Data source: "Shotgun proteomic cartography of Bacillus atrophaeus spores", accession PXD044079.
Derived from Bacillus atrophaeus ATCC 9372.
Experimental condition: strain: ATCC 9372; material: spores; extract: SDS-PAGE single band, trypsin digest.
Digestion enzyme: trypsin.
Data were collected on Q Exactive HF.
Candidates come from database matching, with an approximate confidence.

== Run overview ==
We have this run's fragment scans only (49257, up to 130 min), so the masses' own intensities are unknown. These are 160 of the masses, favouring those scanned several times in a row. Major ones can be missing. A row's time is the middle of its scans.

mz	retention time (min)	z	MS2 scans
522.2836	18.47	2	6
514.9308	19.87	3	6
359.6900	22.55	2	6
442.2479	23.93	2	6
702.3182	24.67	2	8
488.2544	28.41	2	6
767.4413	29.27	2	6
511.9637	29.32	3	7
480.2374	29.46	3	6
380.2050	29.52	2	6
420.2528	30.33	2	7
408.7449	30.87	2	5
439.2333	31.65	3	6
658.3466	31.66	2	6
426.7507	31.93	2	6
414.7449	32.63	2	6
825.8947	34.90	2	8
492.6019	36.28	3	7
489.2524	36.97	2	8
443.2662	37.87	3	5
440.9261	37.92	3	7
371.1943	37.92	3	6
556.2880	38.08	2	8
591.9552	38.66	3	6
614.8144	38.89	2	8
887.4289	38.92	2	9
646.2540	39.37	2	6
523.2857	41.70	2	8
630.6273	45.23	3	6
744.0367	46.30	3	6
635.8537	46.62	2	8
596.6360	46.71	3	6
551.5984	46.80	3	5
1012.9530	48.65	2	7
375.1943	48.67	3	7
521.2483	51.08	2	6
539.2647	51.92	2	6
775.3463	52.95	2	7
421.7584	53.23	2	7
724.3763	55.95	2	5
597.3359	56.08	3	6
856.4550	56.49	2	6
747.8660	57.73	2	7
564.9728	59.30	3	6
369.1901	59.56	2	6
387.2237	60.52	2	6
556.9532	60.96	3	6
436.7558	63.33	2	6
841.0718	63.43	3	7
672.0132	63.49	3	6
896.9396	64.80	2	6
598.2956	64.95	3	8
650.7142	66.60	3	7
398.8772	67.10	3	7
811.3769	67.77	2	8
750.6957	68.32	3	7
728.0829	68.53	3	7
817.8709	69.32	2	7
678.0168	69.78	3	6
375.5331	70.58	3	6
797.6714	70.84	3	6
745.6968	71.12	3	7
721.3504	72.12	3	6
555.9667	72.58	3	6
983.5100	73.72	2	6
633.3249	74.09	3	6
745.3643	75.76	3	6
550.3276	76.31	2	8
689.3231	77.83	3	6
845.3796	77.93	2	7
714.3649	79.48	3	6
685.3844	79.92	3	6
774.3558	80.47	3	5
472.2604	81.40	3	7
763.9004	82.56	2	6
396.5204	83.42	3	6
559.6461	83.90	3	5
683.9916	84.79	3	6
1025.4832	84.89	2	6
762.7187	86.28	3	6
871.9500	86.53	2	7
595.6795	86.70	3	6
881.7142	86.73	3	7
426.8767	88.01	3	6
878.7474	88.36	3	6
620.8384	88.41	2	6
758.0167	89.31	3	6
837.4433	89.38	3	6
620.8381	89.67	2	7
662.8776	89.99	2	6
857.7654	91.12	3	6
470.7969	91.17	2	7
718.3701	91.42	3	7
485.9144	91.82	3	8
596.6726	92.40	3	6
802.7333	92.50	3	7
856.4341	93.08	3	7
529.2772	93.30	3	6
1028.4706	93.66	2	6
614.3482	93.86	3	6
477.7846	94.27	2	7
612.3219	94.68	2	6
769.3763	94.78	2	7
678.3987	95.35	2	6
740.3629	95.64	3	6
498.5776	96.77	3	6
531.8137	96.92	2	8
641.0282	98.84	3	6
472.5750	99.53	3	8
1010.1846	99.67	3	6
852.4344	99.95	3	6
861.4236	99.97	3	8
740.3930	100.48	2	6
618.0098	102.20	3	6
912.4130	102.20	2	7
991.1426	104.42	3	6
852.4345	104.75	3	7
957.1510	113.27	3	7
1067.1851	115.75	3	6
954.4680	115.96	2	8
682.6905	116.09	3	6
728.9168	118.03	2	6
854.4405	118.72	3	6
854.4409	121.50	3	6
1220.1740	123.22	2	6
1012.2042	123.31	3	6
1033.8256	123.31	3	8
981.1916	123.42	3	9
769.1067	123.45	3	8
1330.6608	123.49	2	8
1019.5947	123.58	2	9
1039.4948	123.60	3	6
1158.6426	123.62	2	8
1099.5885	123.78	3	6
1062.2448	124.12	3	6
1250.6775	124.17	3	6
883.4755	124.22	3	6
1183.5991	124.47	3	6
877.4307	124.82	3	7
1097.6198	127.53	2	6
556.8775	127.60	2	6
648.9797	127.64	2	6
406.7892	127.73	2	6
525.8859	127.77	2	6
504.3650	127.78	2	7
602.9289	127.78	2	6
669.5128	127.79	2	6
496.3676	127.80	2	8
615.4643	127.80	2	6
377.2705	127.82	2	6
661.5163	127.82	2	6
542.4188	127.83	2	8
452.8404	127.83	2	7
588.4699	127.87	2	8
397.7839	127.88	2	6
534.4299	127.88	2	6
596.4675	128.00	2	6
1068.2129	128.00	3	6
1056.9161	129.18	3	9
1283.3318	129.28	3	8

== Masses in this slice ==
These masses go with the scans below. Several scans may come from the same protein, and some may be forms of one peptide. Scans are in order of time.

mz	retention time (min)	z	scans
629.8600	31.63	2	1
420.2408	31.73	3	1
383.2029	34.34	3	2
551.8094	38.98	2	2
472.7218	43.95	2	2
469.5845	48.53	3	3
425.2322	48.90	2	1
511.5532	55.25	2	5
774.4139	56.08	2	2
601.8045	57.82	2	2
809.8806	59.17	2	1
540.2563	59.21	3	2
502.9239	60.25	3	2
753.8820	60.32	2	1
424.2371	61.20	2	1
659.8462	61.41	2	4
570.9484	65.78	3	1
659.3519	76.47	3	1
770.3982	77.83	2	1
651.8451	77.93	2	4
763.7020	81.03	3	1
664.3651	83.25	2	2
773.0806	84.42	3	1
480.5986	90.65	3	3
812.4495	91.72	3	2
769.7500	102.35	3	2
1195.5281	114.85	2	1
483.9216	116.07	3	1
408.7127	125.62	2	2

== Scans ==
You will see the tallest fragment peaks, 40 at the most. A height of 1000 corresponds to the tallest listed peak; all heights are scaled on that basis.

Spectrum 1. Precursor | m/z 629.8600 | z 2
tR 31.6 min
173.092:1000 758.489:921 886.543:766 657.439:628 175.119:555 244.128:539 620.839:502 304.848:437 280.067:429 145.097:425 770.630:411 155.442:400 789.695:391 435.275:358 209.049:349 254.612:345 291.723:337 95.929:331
Peak identities: y1 175.119; y6 657.439; y7 758.489; y8 886.543; b2 173.092; b3 244.128; a2 145.097
Peptide: TAAEQTAAIVKR 0.99
Source protein: cysteine desulfurase (BATR1942_11480, A0ABN3ZG14)

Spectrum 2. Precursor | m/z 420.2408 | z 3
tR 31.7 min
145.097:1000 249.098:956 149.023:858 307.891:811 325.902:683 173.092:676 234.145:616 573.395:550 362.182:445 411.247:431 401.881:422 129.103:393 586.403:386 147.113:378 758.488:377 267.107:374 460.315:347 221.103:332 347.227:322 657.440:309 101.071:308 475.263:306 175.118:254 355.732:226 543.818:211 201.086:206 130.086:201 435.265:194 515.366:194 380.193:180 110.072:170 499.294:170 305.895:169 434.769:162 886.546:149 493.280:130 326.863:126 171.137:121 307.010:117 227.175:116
Same neutral mass as scan 1, in a different charge state and at about the same time. The peaks in common include that scan's b2, y1, y6, y7 and y8.
Peak identities: y1 175.118; y4 515.366; y5 586.403; y6 657.440; y7 758.488; y8 886.546; y10(2+) 543.818; b2 173.092; y8-H2O(2+) 434.769; y8-NH3(2+) 435.265; y9-H2O(2+) 499.294; a2 145.097; Q immonium 101.071
Peptide: TAAEQTAAIVKR 0.99
Source protein: cysteine desulfurase (BATR1942_11480, A0ABN3ZG14)
Probable co-eluting peptide: EHILLSK, charge 2, m/z 420.25; its peaks: y1 147.113; y2 234.145; b2 267.107; y3 347.227; b3 380.193; y4 460.315; y5 573.395

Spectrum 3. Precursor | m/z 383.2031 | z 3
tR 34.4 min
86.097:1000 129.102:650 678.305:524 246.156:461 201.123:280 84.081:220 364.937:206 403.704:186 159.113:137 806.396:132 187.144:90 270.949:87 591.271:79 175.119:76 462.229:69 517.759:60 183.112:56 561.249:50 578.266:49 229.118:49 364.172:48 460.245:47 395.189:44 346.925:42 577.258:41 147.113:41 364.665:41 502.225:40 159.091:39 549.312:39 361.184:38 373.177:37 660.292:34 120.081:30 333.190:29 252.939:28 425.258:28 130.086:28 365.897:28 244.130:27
Peak identities: y1 175.119; y2 246.156; y3 361.184; y4 462.229; y5 591.271; y6 678.305; y7 806.396; y7(2+) 403.704; y8(2+) 460.245; y9(2+) 517.759; b2 229.118; y6-H2O 660.292; y7-NH3(2+) 395.189; a2 201.123; K-NH3 immonium 84.081; L/I immonium 86.097
Peptide: IDIKSETDAR 0.99
Source protein: Transcription termination/antitermination protein NusA (nusA, A0ABM5LWM3)

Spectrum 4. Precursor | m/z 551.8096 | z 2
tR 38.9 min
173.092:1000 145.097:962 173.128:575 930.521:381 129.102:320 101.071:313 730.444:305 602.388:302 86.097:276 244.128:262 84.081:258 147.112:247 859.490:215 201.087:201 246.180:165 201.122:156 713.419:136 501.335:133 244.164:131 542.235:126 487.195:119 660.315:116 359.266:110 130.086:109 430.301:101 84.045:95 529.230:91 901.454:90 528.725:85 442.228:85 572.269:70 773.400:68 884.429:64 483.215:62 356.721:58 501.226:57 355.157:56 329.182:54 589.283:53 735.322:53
Compared with scan 2, the neutral mass is about 156.10 Da lighter. The peaks in common include that scan's b2. Shifted by that mass: scan 2's y4 to 359.266 (y3 here), y5 to 430.301 (y4 here), y6 to 501.335 (y5 here), y7 to 602.388 (y6 here), y8 to 730.444 (y7 here).
Peak identities: y1 147.112; y2 246.180; y3 359.266; y4 430.301; y5 501.335; y6 602.388; y7 730.444; y8 859.490; y9 930.521; b2 173.092; b3 244.128; b5 501.226; y1-H2O 129.102; y1-NH3 130.086; y7-NH3 713.419; y7-H2O(2+) 356.721; b4-H2O 355.157; b5-H2O 483.215; a2 145.097; int. AE 201.087; E-H2O immonium 84.045; K-NH3 immonium 84.081; L/I immonium 86.097; Q immonium 101.071
Peptide: TAAEQTAAIVK 0.99
Source protein: cysteine desulfurase (BATR1942_11480, A0ABN3ZG14)
Probable co-eluting peptide: TVQIASEEPK, charge 2, m/z 551.29; its peaks: b2 201.122; y2 244.164; b3 329.182; y5 589.283; y6 660.315; y7 773.400; y8 901.454

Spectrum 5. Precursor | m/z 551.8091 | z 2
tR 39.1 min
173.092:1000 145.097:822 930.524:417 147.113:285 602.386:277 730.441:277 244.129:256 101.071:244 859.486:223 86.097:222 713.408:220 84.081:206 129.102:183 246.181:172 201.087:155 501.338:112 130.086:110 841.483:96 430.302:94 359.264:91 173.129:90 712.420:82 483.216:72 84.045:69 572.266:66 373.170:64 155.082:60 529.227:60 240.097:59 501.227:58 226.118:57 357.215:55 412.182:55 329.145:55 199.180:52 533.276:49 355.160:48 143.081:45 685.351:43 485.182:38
The same precursor as scan 4 and at about the same time. Shared peaks include scan 4's y2, y3, y4, y5, y6, y7, y8 and y9.
Peak identities: y1 147.113; y2 246.181; y3 359.264; y4 430.302; y5 501.338; y6 602.386; y7 730.441; y8 859.486; y9 930.524; b2 173.092; b3 244.129; b4 373.170; b5 501.227; y1-H2O 129.102; y1-NH3 130.086; y7-NH3(2+) 357.215; y8-H2O 841.483; b2-H2O 155.082; b3-H2O 226.118; b4-H2O 355.160; b5-H2O 483.216; a2 145.097; int. AA 143.081; int. AE 201.087; int. AEQ 329.145; E-H2O immonium 84.045; K-NH3 immonium 84.081; L/I immonium 86.097; Q immonium 101.071
Peptide: TAAEQTAAIVK 0.99
Source protein: cysteine desulfurase (BATR1942_11480, A0ABN3ZG14)

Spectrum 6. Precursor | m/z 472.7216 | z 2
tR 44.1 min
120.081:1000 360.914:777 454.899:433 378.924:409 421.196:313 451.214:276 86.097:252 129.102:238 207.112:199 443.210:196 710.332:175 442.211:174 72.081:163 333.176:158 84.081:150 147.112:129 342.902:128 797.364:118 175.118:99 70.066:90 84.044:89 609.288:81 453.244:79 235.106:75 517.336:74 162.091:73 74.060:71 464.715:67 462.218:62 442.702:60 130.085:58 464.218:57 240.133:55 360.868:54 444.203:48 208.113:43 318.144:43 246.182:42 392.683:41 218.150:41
Peak identities: y1 147.112; y3 333.176; y4 462.218; y5 609.288; y6 710.332; y7 797.364; b2 235.106; y1-H2O 129.102; y1-NH3 130.085; y4-H2O 444.203; b3-H2O 318.144; a2 207.112; T immonium 74.060; E-H2O immonium 84.044; K-NH3 immonium 84.081; F immonium 120.081
Peptide: FSTFEGEK 0.99
Source protein: Short chain dehydrogenase (BATR1942_13765, A0ABM5M0I0)

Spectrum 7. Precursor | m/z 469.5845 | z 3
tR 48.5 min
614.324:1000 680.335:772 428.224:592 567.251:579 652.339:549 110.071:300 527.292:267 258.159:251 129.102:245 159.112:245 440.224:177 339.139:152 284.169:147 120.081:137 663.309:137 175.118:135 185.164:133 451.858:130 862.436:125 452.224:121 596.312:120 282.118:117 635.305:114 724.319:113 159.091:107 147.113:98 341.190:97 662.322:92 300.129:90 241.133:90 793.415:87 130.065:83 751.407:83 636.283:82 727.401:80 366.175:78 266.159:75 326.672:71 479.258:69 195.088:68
Peak identities: y1 147.113; y2 284.169; y3 341.190; y4 428.224; y5 527.292; y6 614.324; y7 727.401; b3 339.139; b4 452.224; b5 567.251; b6 680.335; b7 793.415; y1-H2O 129.102; y2-H2O 266.159; y6-H2O 596.312; b6-H2O 662.322; b6-NH3 663.309; b8-H2O 862.436; a6 652.339; int. GH 195.088; int. SGH 282.118; int. HID 366.175; int. HIDL 479.258; H immonium 110.071
Peptide: NSHIDLLSVSGHK 0.99
Source protein: cysteine desulfurase (BATR1942_11480, A0ABN3ZG14)

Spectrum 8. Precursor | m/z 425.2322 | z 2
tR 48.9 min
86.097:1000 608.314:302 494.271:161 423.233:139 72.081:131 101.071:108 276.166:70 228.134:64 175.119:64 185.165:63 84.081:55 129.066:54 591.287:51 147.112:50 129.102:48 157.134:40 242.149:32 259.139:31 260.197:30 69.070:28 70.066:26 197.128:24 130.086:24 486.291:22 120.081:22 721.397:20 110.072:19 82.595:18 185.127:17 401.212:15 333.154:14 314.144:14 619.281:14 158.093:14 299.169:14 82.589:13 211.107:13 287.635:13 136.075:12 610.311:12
Peak identities: y1 175.119; y2 276.166; y3 423.233; y4 494.271; y5 608.314; y6 721.397; b2 129.066; b3 242.149; y1-NH3 158.093; y2-NH3 259.139; y5-NH3 591.287; a2 101.071; int. AI-CO 157.134; int. AI 185.127; int. IN 228.134; int. AIN 299.169; int. NAF 333.154; L/I immonium 86.097; F immonium 120.081
Peptide: GAINAFTR 0.99
Source protein: Short chain dehydrogenase (BATR1942_20815, A0ABN3ZJG4)

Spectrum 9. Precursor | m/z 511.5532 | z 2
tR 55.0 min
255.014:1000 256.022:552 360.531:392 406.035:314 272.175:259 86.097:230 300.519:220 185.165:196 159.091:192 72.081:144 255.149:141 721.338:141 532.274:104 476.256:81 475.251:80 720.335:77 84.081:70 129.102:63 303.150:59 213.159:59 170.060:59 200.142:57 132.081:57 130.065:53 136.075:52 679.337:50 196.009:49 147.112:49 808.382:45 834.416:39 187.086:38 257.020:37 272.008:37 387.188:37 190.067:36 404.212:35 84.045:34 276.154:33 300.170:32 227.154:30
Peak identities: no assignments
Peptide: none found

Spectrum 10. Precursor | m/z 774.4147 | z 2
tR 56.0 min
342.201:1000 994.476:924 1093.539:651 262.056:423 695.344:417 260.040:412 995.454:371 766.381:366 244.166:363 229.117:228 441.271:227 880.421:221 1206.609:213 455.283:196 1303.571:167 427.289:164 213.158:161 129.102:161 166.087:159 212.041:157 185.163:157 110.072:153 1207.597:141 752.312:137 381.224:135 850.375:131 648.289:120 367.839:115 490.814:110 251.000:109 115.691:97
Peak identities: y2 244.166; y3 381.224; y6 695.344; y7 766.381; y8 880.421; y9 994.476; y10 1093.539; y11 1206.609; b2 229.117; b3 342.201; b4 455.283; y1-H2O 129.102; a4 427.289; int. LV-CO 185.163; int. LV 213.158; int. DILV 441.271; H immonium 110.072
Peptide: LDILVNNAGEQHPK 0.99
Source protein: Short chain dehydrogenase (BATR1942_20815, A0ABN3ZJG4)

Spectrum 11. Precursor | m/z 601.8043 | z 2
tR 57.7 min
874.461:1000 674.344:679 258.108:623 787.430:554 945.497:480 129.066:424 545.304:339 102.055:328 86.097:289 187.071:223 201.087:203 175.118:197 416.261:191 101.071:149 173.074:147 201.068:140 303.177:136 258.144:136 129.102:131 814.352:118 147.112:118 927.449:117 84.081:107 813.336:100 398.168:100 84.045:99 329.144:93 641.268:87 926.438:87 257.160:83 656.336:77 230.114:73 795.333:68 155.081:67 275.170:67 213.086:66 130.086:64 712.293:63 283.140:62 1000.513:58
Peak identities: y1 175.118; y2 303.177; y3 416.261; y4 545.304; y5 674.344; y6 787.430; y7 874.461; y8 945.497; b2 129.066; b3 258.108; b4 329.144; y5-H2O 656.336; b5-H2O 398.168; a2 101.071; a3 230.114; int. GE 187.071; int. EA 201.087; E-H2O immonium 84.045; L/I immonium 86.097; E immonium 102.055
Peptide: AGEASLEELQR 0.99
Source protein: Short chain dehydrogenase (BATR1942_13765, A0ABM5M0I0)

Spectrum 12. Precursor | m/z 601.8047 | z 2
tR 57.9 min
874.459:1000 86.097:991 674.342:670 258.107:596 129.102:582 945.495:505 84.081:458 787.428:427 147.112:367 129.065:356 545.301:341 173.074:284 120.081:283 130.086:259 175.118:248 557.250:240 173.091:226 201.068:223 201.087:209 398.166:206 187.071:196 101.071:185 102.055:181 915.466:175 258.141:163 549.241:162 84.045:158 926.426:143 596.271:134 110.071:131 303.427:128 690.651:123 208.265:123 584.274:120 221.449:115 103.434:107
Same precursor as scan 11 and at about the same time. The peaks in common include scan 11's b2, b3, y1, y4, y5, y6, y7 and y8.
Peak identities: y1 175.118; y4 545.301; y5 674.342; y6 787.428; y7 874.459; y8 945.495; b2 129.065; b3 258.107; b5-H2O 398.166; a2 101.071; int. EA-CO 173.091; int. GE 187.071; int. EA 201.087; E-H2O immonium 84.045; L/I immonium 86.097; E immonium 102.055
Peptide: AGEASLEELQR 0.99
Source protein: Short chain dehydrogenase (BATR1942_13765, A0ABM5M0I0)

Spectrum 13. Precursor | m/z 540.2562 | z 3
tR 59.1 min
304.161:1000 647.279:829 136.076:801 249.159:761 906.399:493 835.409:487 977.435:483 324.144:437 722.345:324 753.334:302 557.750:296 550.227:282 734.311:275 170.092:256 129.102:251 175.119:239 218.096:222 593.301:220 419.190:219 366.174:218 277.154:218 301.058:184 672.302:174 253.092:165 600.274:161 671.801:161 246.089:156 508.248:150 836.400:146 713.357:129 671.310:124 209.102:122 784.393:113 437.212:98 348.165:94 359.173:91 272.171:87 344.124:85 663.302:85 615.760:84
Peak identities: y1 175.119; y2 304.161; y3 419.190; y4 550.227; y5 647.279; y5(2+) 324.144; y6 734.311; y8 906.399; y9 977.435; y10(2+) 557.750; y12(2+) 671.801; y13(2+) 753.334; b2 277.154; b6 713.357; b7 784.393; a2 249.159; int. HA 209.102; int. DH 253.092; int. PMD 344.124; int. LDH 366.174; int. LDHA 437.212; Y immonium 136.076; y12(2+) M+1 672.302
Peptide: IYLDHAATSPMDER 0.99
Source protein: cysteine desulfurase (BATR1942_11480, A0ABN3ZG14)

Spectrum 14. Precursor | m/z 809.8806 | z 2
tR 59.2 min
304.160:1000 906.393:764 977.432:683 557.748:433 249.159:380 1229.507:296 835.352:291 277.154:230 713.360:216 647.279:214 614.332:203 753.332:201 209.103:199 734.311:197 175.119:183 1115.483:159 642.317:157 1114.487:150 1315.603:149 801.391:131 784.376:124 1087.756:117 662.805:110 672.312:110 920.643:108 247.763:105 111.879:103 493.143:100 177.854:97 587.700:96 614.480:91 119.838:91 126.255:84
Same neutral mass as scan 13, in a different charge state and at about the same time. The peaks in common include scan 13's y1, y2, y5, y6, y8, y9, y10(2+) and y13(2+).
Peak identities: y1 175.119; y2 304.160; y5 647.279; y6 734.311; y7 835.352; y8 906.393; y9 977.432; y10 1114.487; y10(2+) 557.748; y11 1229.507; y13(2+) 753.332; b2 277.154; b5 642.317; b6 713.360; b12 1315.603; y12-H2O(2+) 662.805; a2 249.159; int. HA 209.103; y10 M+1 1115.483
Peptide: IYLDHAATSPMDER 0.99
Source protein: cysteine desulfurase (BATR1942_11480, A0ABN3ZG14)

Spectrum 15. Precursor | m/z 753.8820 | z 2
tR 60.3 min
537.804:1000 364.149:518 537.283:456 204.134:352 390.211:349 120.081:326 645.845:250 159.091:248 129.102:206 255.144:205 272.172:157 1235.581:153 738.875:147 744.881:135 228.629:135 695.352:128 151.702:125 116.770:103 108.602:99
Peak identities: y2 272.172; y9(2+) 537.804; y11(2+) 645.845; b11 1235.581; y2-NH3 255.144; precursor-H2O(2+) 744.881
Peptide: SETDARELGIYPR 0.90
Source protein: Transcription termination/antitermination protein NusA (nusA, A0ABM5LWM3)

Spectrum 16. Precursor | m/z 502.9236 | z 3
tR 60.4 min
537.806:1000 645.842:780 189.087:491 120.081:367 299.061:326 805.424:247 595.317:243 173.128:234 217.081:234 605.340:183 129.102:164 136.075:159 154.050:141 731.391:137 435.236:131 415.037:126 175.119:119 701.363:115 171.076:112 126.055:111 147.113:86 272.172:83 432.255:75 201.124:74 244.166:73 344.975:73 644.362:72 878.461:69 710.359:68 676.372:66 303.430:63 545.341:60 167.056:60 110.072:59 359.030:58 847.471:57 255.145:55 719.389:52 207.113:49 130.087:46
Same neutral mass as scan 15, at another charge and at about the same time. The peaks in common include that scan's y2, y9(2+) and y11(2+).
Peak identities: y1 175.119; y2 272.172; y3 435.236; y5 605.340; y7 847.471; y9(2+) 537.806; y10(2+) 595.317; y11(2+) 645.842; y12(2+) 710.359; b2 217.081; y2-NH3 255.145; y12-H2O(2+) 701.363; a2 189.087; Y immonium 136.075
Peptide: SETDARELGIYPR 0.99
Source protein: Transcription termination/antitermination protein NusA (nusA, A0ABM5LWM3)

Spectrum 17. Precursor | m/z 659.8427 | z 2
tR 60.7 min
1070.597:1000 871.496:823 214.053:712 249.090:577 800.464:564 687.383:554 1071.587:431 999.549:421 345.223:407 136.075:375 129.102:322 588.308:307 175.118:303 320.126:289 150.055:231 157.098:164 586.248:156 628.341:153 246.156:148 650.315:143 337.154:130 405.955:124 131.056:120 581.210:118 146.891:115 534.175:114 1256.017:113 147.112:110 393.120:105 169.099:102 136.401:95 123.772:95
Peak identities: y1 175.118; y3 345.223; y5 588.308; y6 687.383; y7 800.464; y8 871.496; y9 999.549; y10 1070.597; b2 249.090; b3 320.126
Peptide: TM(ox)AQALVQDGIR 0.99
Source protein: Short chain dehydrogenase (BATR1942_20815, A0ABN3ZJG4)

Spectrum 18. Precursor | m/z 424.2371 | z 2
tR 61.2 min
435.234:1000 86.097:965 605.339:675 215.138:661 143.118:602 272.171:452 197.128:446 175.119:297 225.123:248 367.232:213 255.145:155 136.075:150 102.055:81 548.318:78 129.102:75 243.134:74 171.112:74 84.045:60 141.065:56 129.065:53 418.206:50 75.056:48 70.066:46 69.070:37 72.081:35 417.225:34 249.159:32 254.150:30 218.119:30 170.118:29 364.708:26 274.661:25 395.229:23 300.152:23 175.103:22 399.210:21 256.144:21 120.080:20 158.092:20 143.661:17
Compared with scan 16, this peptide measures about 659.29 Da lighter. Shared peaks include scan 16's y1, y2, y3 and y5.
Peak identities: y1 175.119; y2 272.171; y3 435.234; y4 548.318; y4(2+) 274.661; y5 605.339; b2 243.134; b3 300.152; y1-NH3 158.092; y2-NH3 255.145; y3-H2O 417.225; y3-NH3 418.206; b2-H2O 225.123; b4-H2O 395.229; a1 102.055; a2 215.138; int. LG-CO 143.118; int. LG 171.112; P immonium 70.066; E-H2O immonium 84.045; L/I immonium 86.097; Y immonium 136.075
Peptide: ELGIYPR 0.99
Source protein: Transcription termination/antitermination protein NusA (nusA, A0ABM5LWM3)

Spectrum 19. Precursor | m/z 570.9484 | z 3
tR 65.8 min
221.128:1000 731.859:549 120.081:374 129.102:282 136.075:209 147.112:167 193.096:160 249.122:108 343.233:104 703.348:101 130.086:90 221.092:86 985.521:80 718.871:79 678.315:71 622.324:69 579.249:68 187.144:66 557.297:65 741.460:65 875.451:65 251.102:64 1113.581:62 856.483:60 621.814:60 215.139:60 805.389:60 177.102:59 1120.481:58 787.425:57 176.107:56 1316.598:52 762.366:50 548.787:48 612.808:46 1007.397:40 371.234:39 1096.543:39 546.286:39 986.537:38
Peak identities: y1 147.112; y3 343.233; y6 741.460; y6(2+) 371.234; y7 856.483; y8 985.521; y9 1113.581; y9(2+) 557.297; y10(2+) 621.814; y11(2+) 703.348; y12(2+) 731.859; y13(2+) 805.389; b2 249.122; y1-H2O 129.102; y1-NH3 130.086; y9-NH3(2+) 548.787; y10-H2O(2+) 612.808; a2 221.128; int. GY-CO 193.096; int. GY 221.092; F immonium 120.081; Y immonium 136.075
Peptide: TFGYEQEDERLPVK 0.99
Source protein: Short chain dehydrogenase (BATR1942_13765, A0ABM5M0I0)

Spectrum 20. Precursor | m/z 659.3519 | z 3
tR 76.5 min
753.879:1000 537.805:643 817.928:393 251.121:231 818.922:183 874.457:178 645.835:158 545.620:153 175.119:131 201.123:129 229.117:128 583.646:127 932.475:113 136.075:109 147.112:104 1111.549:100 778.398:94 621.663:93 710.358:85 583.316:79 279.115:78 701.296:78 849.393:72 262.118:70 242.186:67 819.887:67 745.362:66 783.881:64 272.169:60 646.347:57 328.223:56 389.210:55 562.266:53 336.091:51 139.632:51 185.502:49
Against scan 15, this peptide measures about 469.28 Da heavier. Recurring here: scan 15's y2, y9(2+) and y11(2+).
Peak identities: y1 175.119; y2 272.169; y9(2+) 537.805; y11(2+) 645.835; y12(2+) 710.358; y13(2+) 753.879; y14(2+) 817.928; y14(3+) 545.620; y15(2+) 874.457; y15(3+) 583.316; b2 229.117; y13-NH3(2+) 745.362; a2 201.123; int. IK 242.186; Y immonium 136.075; y15(3+) M+1 583.646
Peptide: IDIKSETDARELGIYPR 0.99
Source protein: Transcription termination/antitermination protein NusA (nusA, A0ABM5LWM3)

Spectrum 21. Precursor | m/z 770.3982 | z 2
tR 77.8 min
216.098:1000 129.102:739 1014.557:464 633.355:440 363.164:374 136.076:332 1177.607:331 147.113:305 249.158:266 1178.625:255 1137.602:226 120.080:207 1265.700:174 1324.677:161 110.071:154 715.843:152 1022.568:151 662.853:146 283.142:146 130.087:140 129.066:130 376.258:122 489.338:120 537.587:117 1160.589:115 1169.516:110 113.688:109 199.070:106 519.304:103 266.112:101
Peak identities: y1 147.113; y3 376.258; y4 489.338; y8 1014.557; y9 1177.607; y10 1324.677; y10(2+) 662.853; b2 216.098; b3 363.164; y1-H2O 129.102; y1-NH3 130.087; y9-NH3 1160.589; b2-NH3 199.070; F immonium 120.080; Y immonium 136.076
Peptide: TNFYSQFYLTKK 0.99
Source protein: Short chain dehydrogenase (BATR1942_20815, A0ABN3ZJG4)

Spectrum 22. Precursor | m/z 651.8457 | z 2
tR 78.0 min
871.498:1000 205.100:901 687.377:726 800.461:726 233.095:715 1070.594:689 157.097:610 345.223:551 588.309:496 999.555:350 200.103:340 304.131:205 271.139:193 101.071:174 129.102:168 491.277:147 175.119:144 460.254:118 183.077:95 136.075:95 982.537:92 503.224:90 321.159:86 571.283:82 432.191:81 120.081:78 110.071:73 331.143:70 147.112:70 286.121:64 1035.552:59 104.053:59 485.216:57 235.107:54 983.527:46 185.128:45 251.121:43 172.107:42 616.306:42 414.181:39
Compared with scan 17, the neutral mass is about 15.99 Da lighter. The peaks in common include that scan's y1, y3, y5, y6, y7, y8, y9 and y10. Shifted by that mass: that scan's b2 to 233.095, b3 to 304.131.
Peak identities: y1 175.119; y3 345.223; y4 460.254; y5 588.309; y6 687.377; y7 800.461; y8 871.498; y9 999.555; y10 1070.594; b2 233.095; b3 304.131; b4 432.191; b5 503.224; b6 616.306; y5-NH3 571.283; y9-NH3 982.537; y9-H2O(2+) 491.277; b3-H2O 286.121; b4-H2O 414.181; b5-H2O 485.216; a2 205.100; int. AQ-CO 172.107; int. AL 185.128; int. AQ 200.103; int. AQA 271.139; int. MAQ 331.143; Q immonium 101.071; M immonium 104.053
Peptide: TMAQALVQDGIR 0.99
Source protein: Short chain dehydrogenase (BATR1942_20815, A0ABN3ZJG4)

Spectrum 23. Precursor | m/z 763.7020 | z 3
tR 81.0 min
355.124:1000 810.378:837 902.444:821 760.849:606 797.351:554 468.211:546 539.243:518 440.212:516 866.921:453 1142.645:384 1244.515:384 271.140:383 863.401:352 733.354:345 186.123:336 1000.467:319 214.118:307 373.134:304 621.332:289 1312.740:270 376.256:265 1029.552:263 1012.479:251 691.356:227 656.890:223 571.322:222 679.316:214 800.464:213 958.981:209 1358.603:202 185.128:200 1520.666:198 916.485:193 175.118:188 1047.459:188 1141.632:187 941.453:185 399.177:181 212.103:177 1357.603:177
Peak identities: y3 376.256; y6 691.356; y8 863.401; y9 1000.467; y11 1244.515; y12 1357.603; y12(2+) 679.316; y13 1520.666; y13(2+) 760.849; y14(2+) 810.378; y15(2+) 866.921; y16(2+) 902.444; y17(2+) 958.981; b4 373.134; b4-H2O 355.124; b5-H2O 468.211; b6-H2O 539.243; b14-H2O(2+) 733.354; int. IA 185.128; y12 M+1 1358.603
Peptide: EGADIAIVYLDEHGDAEDTKK 0.99
Source protein: Short chain dehydrogenase (BATR1942_20815, A0ABN3ZJG4)

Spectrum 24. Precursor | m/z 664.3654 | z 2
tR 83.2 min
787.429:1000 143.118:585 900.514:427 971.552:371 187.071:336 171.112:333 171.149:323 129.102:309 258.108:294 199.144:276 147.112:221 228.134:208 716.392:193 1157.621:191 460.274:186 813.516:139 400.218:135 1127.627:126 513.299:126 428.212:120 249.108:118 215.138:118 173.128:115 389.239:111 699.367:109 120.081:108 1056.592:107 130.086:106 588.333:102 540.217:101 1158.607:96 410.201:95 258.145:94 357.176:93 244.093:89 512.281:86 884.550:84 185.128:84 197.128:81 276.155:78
Peak identities: y1 147.112; y2 276.155; y3 389.239; y4 460.274; y5 588.333; y6 716.392; y7 787.429; y8 900.514; y9 971.552; y11 1157.621; b2 171.112; b3 228.134; b4 357.176; b5 428.212; y1-H2O 129.102; y1-NH3 130.086; y2-H2O 258.145; y6-NH3 699.367; b5-H2O 410.201; a2 143.118; a5 400.218; int. AI 185.128; int. GE 187.071; int. GEA 258.108
Peptide: GLGEAIAQQALEK 0.99
Source protein: Short chain dehydrogenase (BATR1942_13765, A0ABM5M0I0)

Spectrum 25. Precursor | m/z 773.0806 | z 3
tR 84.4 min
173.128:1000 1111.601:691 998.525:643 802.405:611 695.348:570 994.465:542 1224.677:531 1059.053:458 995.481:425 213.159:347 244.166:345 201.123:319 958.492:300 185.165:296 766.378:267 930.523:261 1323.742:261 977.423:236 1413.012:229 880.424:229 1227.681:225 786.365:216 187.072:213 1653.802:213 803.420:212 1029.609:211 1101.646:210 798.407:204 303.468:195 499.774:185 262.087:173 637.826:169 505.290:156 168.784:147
Compared with scan 10, the neutral mass is about 769.41 Da heavier. Shared peaks include scan 10's y2, y6, y7, y8 and y9. Shifted by that mass: that scan's b2 to 998.525 (b9 here), b3 to 1111.601 (b10 here), b4 to 1224.677 (b11 here).
Peak identities: y2 244.166; y6 695.348; y7 766.378; y8 880.424; y9 994.465; y19(2+) 1059.053; b2 201.123; b9 998.525; b9(2+) 499.774; b10 1111.601; b11 1224.677; b12 1323.742; b15-NH3(2+) 803.420; a2 173.128; int. LV-CO 185.165; int. GE 187.072; int. LV 213.159
Peptide: TVNELGRLDILVNNAGEQHPK 0.90
Source protein: Short chain dehydrogenase (BATR1942_20815, A0ABN3ZJG4)

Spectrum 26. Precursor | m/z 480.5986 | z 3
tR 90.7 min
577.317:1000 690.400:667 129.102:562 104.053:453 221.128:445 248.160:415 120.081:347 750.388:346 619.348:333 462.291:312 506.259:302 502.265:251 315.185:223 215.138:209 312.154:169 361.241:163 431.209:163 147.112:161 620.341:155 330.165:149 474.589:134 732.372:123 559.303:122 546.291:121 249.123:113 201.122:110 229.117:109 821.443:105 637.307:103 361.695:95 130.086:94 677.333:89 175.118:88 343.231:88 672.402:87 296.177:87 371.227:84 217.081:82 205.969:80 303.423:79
Peak identities: y1 147.112; y2 248.160; y3 361.241; y4 462.291; y5 577.317; y6 690.400; y7 821.443; b2 249.123; b4 506.259; b5 619.348; b6 750.388; y1-H2O 129.102; y1-NH3 130.086; y3-H2O 343.231; y5-H2O 559.303; b6-H2O 732.372; a2 221.128; precursor-H2O(3+) 474.589; int. ID-CO 201.122; int. TL 215.138; int. DT 217.081; int. ID 229.117; int. IDT-H2O 312.154; int. IDT 330.165; int. KEI 371.227; int. KEIM 502.265; M immonium 104.053; F immonium 120.081
Peptide: TFKEIMIDTLTK 0.99
Source protein: cysteine desulfurase (BATR1942_11480, A0ABN3ZG14)

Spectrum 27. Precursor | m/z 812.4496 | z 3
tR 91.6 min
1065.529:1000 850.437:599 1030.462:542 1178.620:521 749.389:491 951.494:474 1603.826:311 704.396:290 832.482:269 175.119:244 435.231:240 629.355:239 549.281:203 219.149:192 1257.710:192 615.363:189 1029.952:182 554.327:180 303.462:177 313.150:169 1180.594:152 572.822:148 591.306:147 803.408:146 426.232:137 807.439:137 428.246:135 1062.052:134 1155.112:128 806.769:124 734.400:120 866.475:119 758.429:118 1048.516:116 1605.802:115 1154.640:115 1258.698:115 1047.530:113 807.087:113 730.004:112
Peak identities: y1 175.119; y3 435.231; y4 549.281; y6 749.389; y7 850.437; y8 951.494; y9 1065.529; y10 1178.620; y15 1603.826; y16(2+) 866.475; y19(2+) 1062.052; b4 428.246; b5 591.306; b6 704.396; b7 832.482; b11(2+) 572.822; b12 1257.710; b12(2+) 629.355; y9-H2O 1047.530; y9-NH3 1048.516; b14-NH3(2+) 734.400; precursor-NH3(3+) 806.769; int. PGSA 313.150; int. PGSAI 426.232
Peptide: KAIDYLKPGSAIINTTSINPYR 0.99
Source protein: Short chain dehydrogenase (BATR1942_20815, A0ABN3ZJG4)

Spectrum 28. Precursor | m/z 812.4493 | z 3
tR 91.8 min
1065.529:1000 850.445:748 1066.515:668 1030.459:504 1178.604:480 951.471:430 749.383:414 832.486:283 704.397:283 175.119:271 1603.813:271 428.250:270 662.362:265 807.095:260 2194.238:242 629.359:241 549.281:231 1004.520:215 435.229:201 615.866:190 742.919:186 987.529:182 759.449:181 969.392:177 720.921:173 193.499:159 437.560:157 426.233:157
The same precursor as scan 27 and at about the same time. Shared peaks include scan 27's y1, y3, y4, y6, y7, y9, y10 and y15.
Peak identities: y1 175.119; y3 435.229; y4 549.281; y5 662.362; y6 749.383; y7 850.445; y8 951.471; y9 1065.529; y10 1178.604; y15 1603.813; y18(2+) 1004.520; b4 428.250; b6 704.397; b7 832.486; b12(2+) 629.359; b14(2+) 742.919; int. PGSAI 426.233
Peptide: KAIDYLKPGSAIINTTSINPYR 0.99
Source protein: Short chain dehydrogenase (BATR1942_20815, A0ABN3ZJG4)

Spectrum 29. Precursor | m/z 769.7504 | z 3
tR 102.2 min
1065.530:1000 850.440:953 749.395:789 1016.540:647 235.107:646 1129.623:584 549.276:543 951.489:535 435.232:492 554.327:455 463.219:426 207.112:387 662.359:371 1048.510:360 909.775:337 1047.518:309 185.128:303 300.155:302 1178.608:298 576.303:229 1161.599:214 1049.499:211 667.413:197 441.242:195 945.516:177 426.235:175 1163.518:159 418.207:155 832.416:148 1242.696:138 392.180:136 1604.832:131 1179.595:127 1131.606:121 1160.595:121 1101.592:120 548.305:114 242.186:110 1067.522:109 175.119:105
Relative to scan 28, this peptide measures about 128.10 Da lighter. Shared peaks include scan 28's y3, y4, y5, y6, y7, y8, y9 and y10. Moved by the same mass: scan 28's b4 to 300.155 (b3 here), b6 to 576.303 (b5 here).
Peak identities: y1 175.119; y3 435.232; y4 549.276; y5 662.359; y6 749.395; y7 850.440; y8 951.489; y9 1065.530; y10 1178.608; b2 185.128; b3 300.155; b4 463.219; b5 576.303; b10 1016.540; b11 1129.623; b12 1242.696; y3-NH3 418.207; y9-H2O 1047.518; y9-NH3 1048.510; y10-H2O 1160.595; y10-NH3 1161.599; a5 548.305; int. LK 242.186; int. IDY 392.180; int. PGSAI 426.235
Peptide: AIDYLKPGSAIINTTSINPYR 0.99
Source protein: Short chain dehydrogenase (BATR1942_20815, A0ABN3ZJG4)

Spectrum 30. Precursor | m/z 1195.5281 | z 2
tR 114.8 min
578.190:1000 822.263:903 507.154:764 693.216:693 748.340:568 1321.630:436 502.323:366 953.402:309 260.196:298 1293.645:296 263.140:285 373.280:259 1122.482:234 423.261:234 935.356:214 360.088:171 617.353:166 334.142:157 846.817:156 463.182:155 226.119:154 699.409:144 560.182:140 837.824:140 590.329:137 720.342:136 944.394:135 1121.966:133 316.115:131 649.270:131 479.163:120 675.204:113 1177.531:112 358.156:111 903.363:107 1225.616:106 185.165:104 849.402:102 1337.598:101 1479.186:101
Peak identities: no assignments
Peptide: unidentified

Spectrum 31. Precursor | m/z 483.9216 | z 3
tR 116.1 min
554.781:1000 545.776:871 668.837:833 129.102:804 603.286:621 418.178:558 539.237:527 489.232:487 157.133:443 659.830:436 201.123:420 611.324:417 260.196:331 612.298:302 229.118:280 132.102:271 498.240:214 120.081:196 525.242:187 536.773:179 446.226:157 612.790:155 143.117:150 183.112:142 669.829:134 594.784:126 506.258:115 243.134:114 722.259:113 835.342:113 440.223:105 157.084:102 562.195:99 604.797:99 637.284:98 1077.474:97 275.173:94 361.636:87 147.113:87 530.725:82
Peak identities: no assignments
Peptide: no peptide assigned

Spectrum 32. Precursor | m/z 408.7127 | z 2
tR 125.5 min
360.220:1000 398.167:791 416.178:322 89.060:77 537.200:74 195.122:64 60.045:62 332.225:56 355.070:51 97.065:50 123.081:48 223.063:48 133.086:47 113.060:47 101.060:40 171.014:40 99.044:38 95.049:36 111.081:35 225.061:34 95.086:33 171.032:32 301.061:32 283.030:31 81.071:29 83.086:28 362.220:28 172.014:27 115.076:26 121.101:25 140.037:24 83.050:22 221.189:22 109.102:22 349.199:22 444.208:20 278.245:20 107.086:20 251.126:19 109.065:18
Peak identities: no assignments
Peptide: not identified

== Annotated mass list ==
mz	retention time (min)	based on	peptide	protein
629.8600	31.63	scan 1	TAAEQTAAIVKR	cysteine desulfurase (A0ABN3ZG14)
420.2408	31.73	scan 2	TAAEQTAAIVKR	cysteine desulfurase (A0ABN3ZG14)
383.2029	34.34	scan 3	IDIKSETDAR	nusA
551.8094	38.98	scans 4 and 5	TAAEQTAAIVK	cysteine desulfurase (A0ABN3ZG14)
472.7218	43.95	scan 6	FSTFEGEK	Short chain dehydrogenase (A0ABM5M0I0)
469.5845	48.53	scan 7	NSHIDLLSVSGHK	cysteine desulfurase (A0ABN3ZG14)
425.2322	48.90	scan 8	GAINAFTR	Short chain dehydrogenase (A0ABN3ZJG4)
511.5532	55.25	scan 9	unlabelled	-
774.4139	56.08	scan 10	LDILVNNAGEQHPK	Short chain dehydrogenase (A0ABN3ZJG4)
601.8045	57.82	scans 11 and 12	AGEASLEELQR	Short chain dehydrogenase (A0ABM5M0I0)
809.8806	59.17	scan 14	IYLDHAATSPMDER	cysteine desulfurase (A0ABN3ZG14)
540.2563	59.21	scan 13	IYLDHAATSPMDER	cysteine desulfurase (A0ABN3ZG14)
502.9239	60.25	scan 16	SETDARELGIYPR	nusA
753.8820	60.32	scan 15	SETDARELGIYPR	nusA
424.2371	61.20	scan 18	ELGIYPR	nusA
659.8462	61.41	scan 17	TM(ox)AQALVQDGIR	Short chain dehydrogenase (A0ABN3ZJG4)
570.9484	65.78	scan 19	TFGYEQEDERLPVK	Short chain dehydrogenase (A0ABM5M0I0)
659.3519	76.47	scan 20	IDIKSETDARELGIYPR	nusA
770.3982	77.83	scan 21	TNFYSQFYLTKK	Short chain dehydrogenase (A0ABN3ZJG4)
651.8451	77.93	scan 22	TMAQALVQDGIR	Short chain dehydrogenase (A0ABN3ZJG4)
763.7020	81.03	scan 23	EGADIAIVYLDEHGDAEDTKK	Short chain dehydrogenase (A0ABN3ZJG4)
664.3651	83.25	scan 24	GLGEAIAQQALEK	Short chain dehydrogenase (A0ABM5M0I0)
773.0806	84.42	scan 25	TVNELGRLDILVNNAGEQHPK	Short chain dehydrogenase (A0ABN3ZJG4)
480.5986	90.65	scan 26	TFKEIMIDTLTK	cysteine desulfurase (A0ABN3ZG14)
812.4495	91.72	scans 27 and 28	KAIDYLKPGSAIINTTSINPYR	Short chain dehydrogenase (A0ABN3ZJG4)
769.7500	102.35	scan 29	AIDYLKPGSAIINTTSINPYR	Short chain dehydrogenase (A0ABN3ZJG4)
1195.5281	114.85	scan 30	unlabelled	-
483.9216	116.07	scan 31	unlabelled	-
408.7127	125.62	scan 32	unlabelled	-

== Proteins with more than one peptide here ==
- Scans 1, 2, 4, 5, 7, 13, 14 and 26: 5 peptides of cysteine desulfurase (BATR1942_11480, A0ABN3ZG14). These scans cover residues 4-17, 190-202, 266-277 and 366-377 of its 379 residues.
- Scans 3, 15, 16, 18 and 20: 4 peptides of Transcription termination/antitermination protein NusA (nusA, A0ABM5LWM3). These scans cover residues 335-351 of its 372 residues.
- Scans 6, 11, 12, 19 and 24: 4 peptides of Short chain dehydrogenase (BATR1942_13765, A0ABM5M0I0). These scans cover residues 12-24, 90-100, 120-127 and 160-173 of its 243 residues.
- Scans 8, 10, 17, 21, 22, 23, 25, 27, 28 and 29: 8 peptides of Short chain dehydrogenase (BATR1942_20815, A0ABN3ZJG4). These scans cover residues 65-85, 114-134, 151-183 and 196-215 of its 286 residues.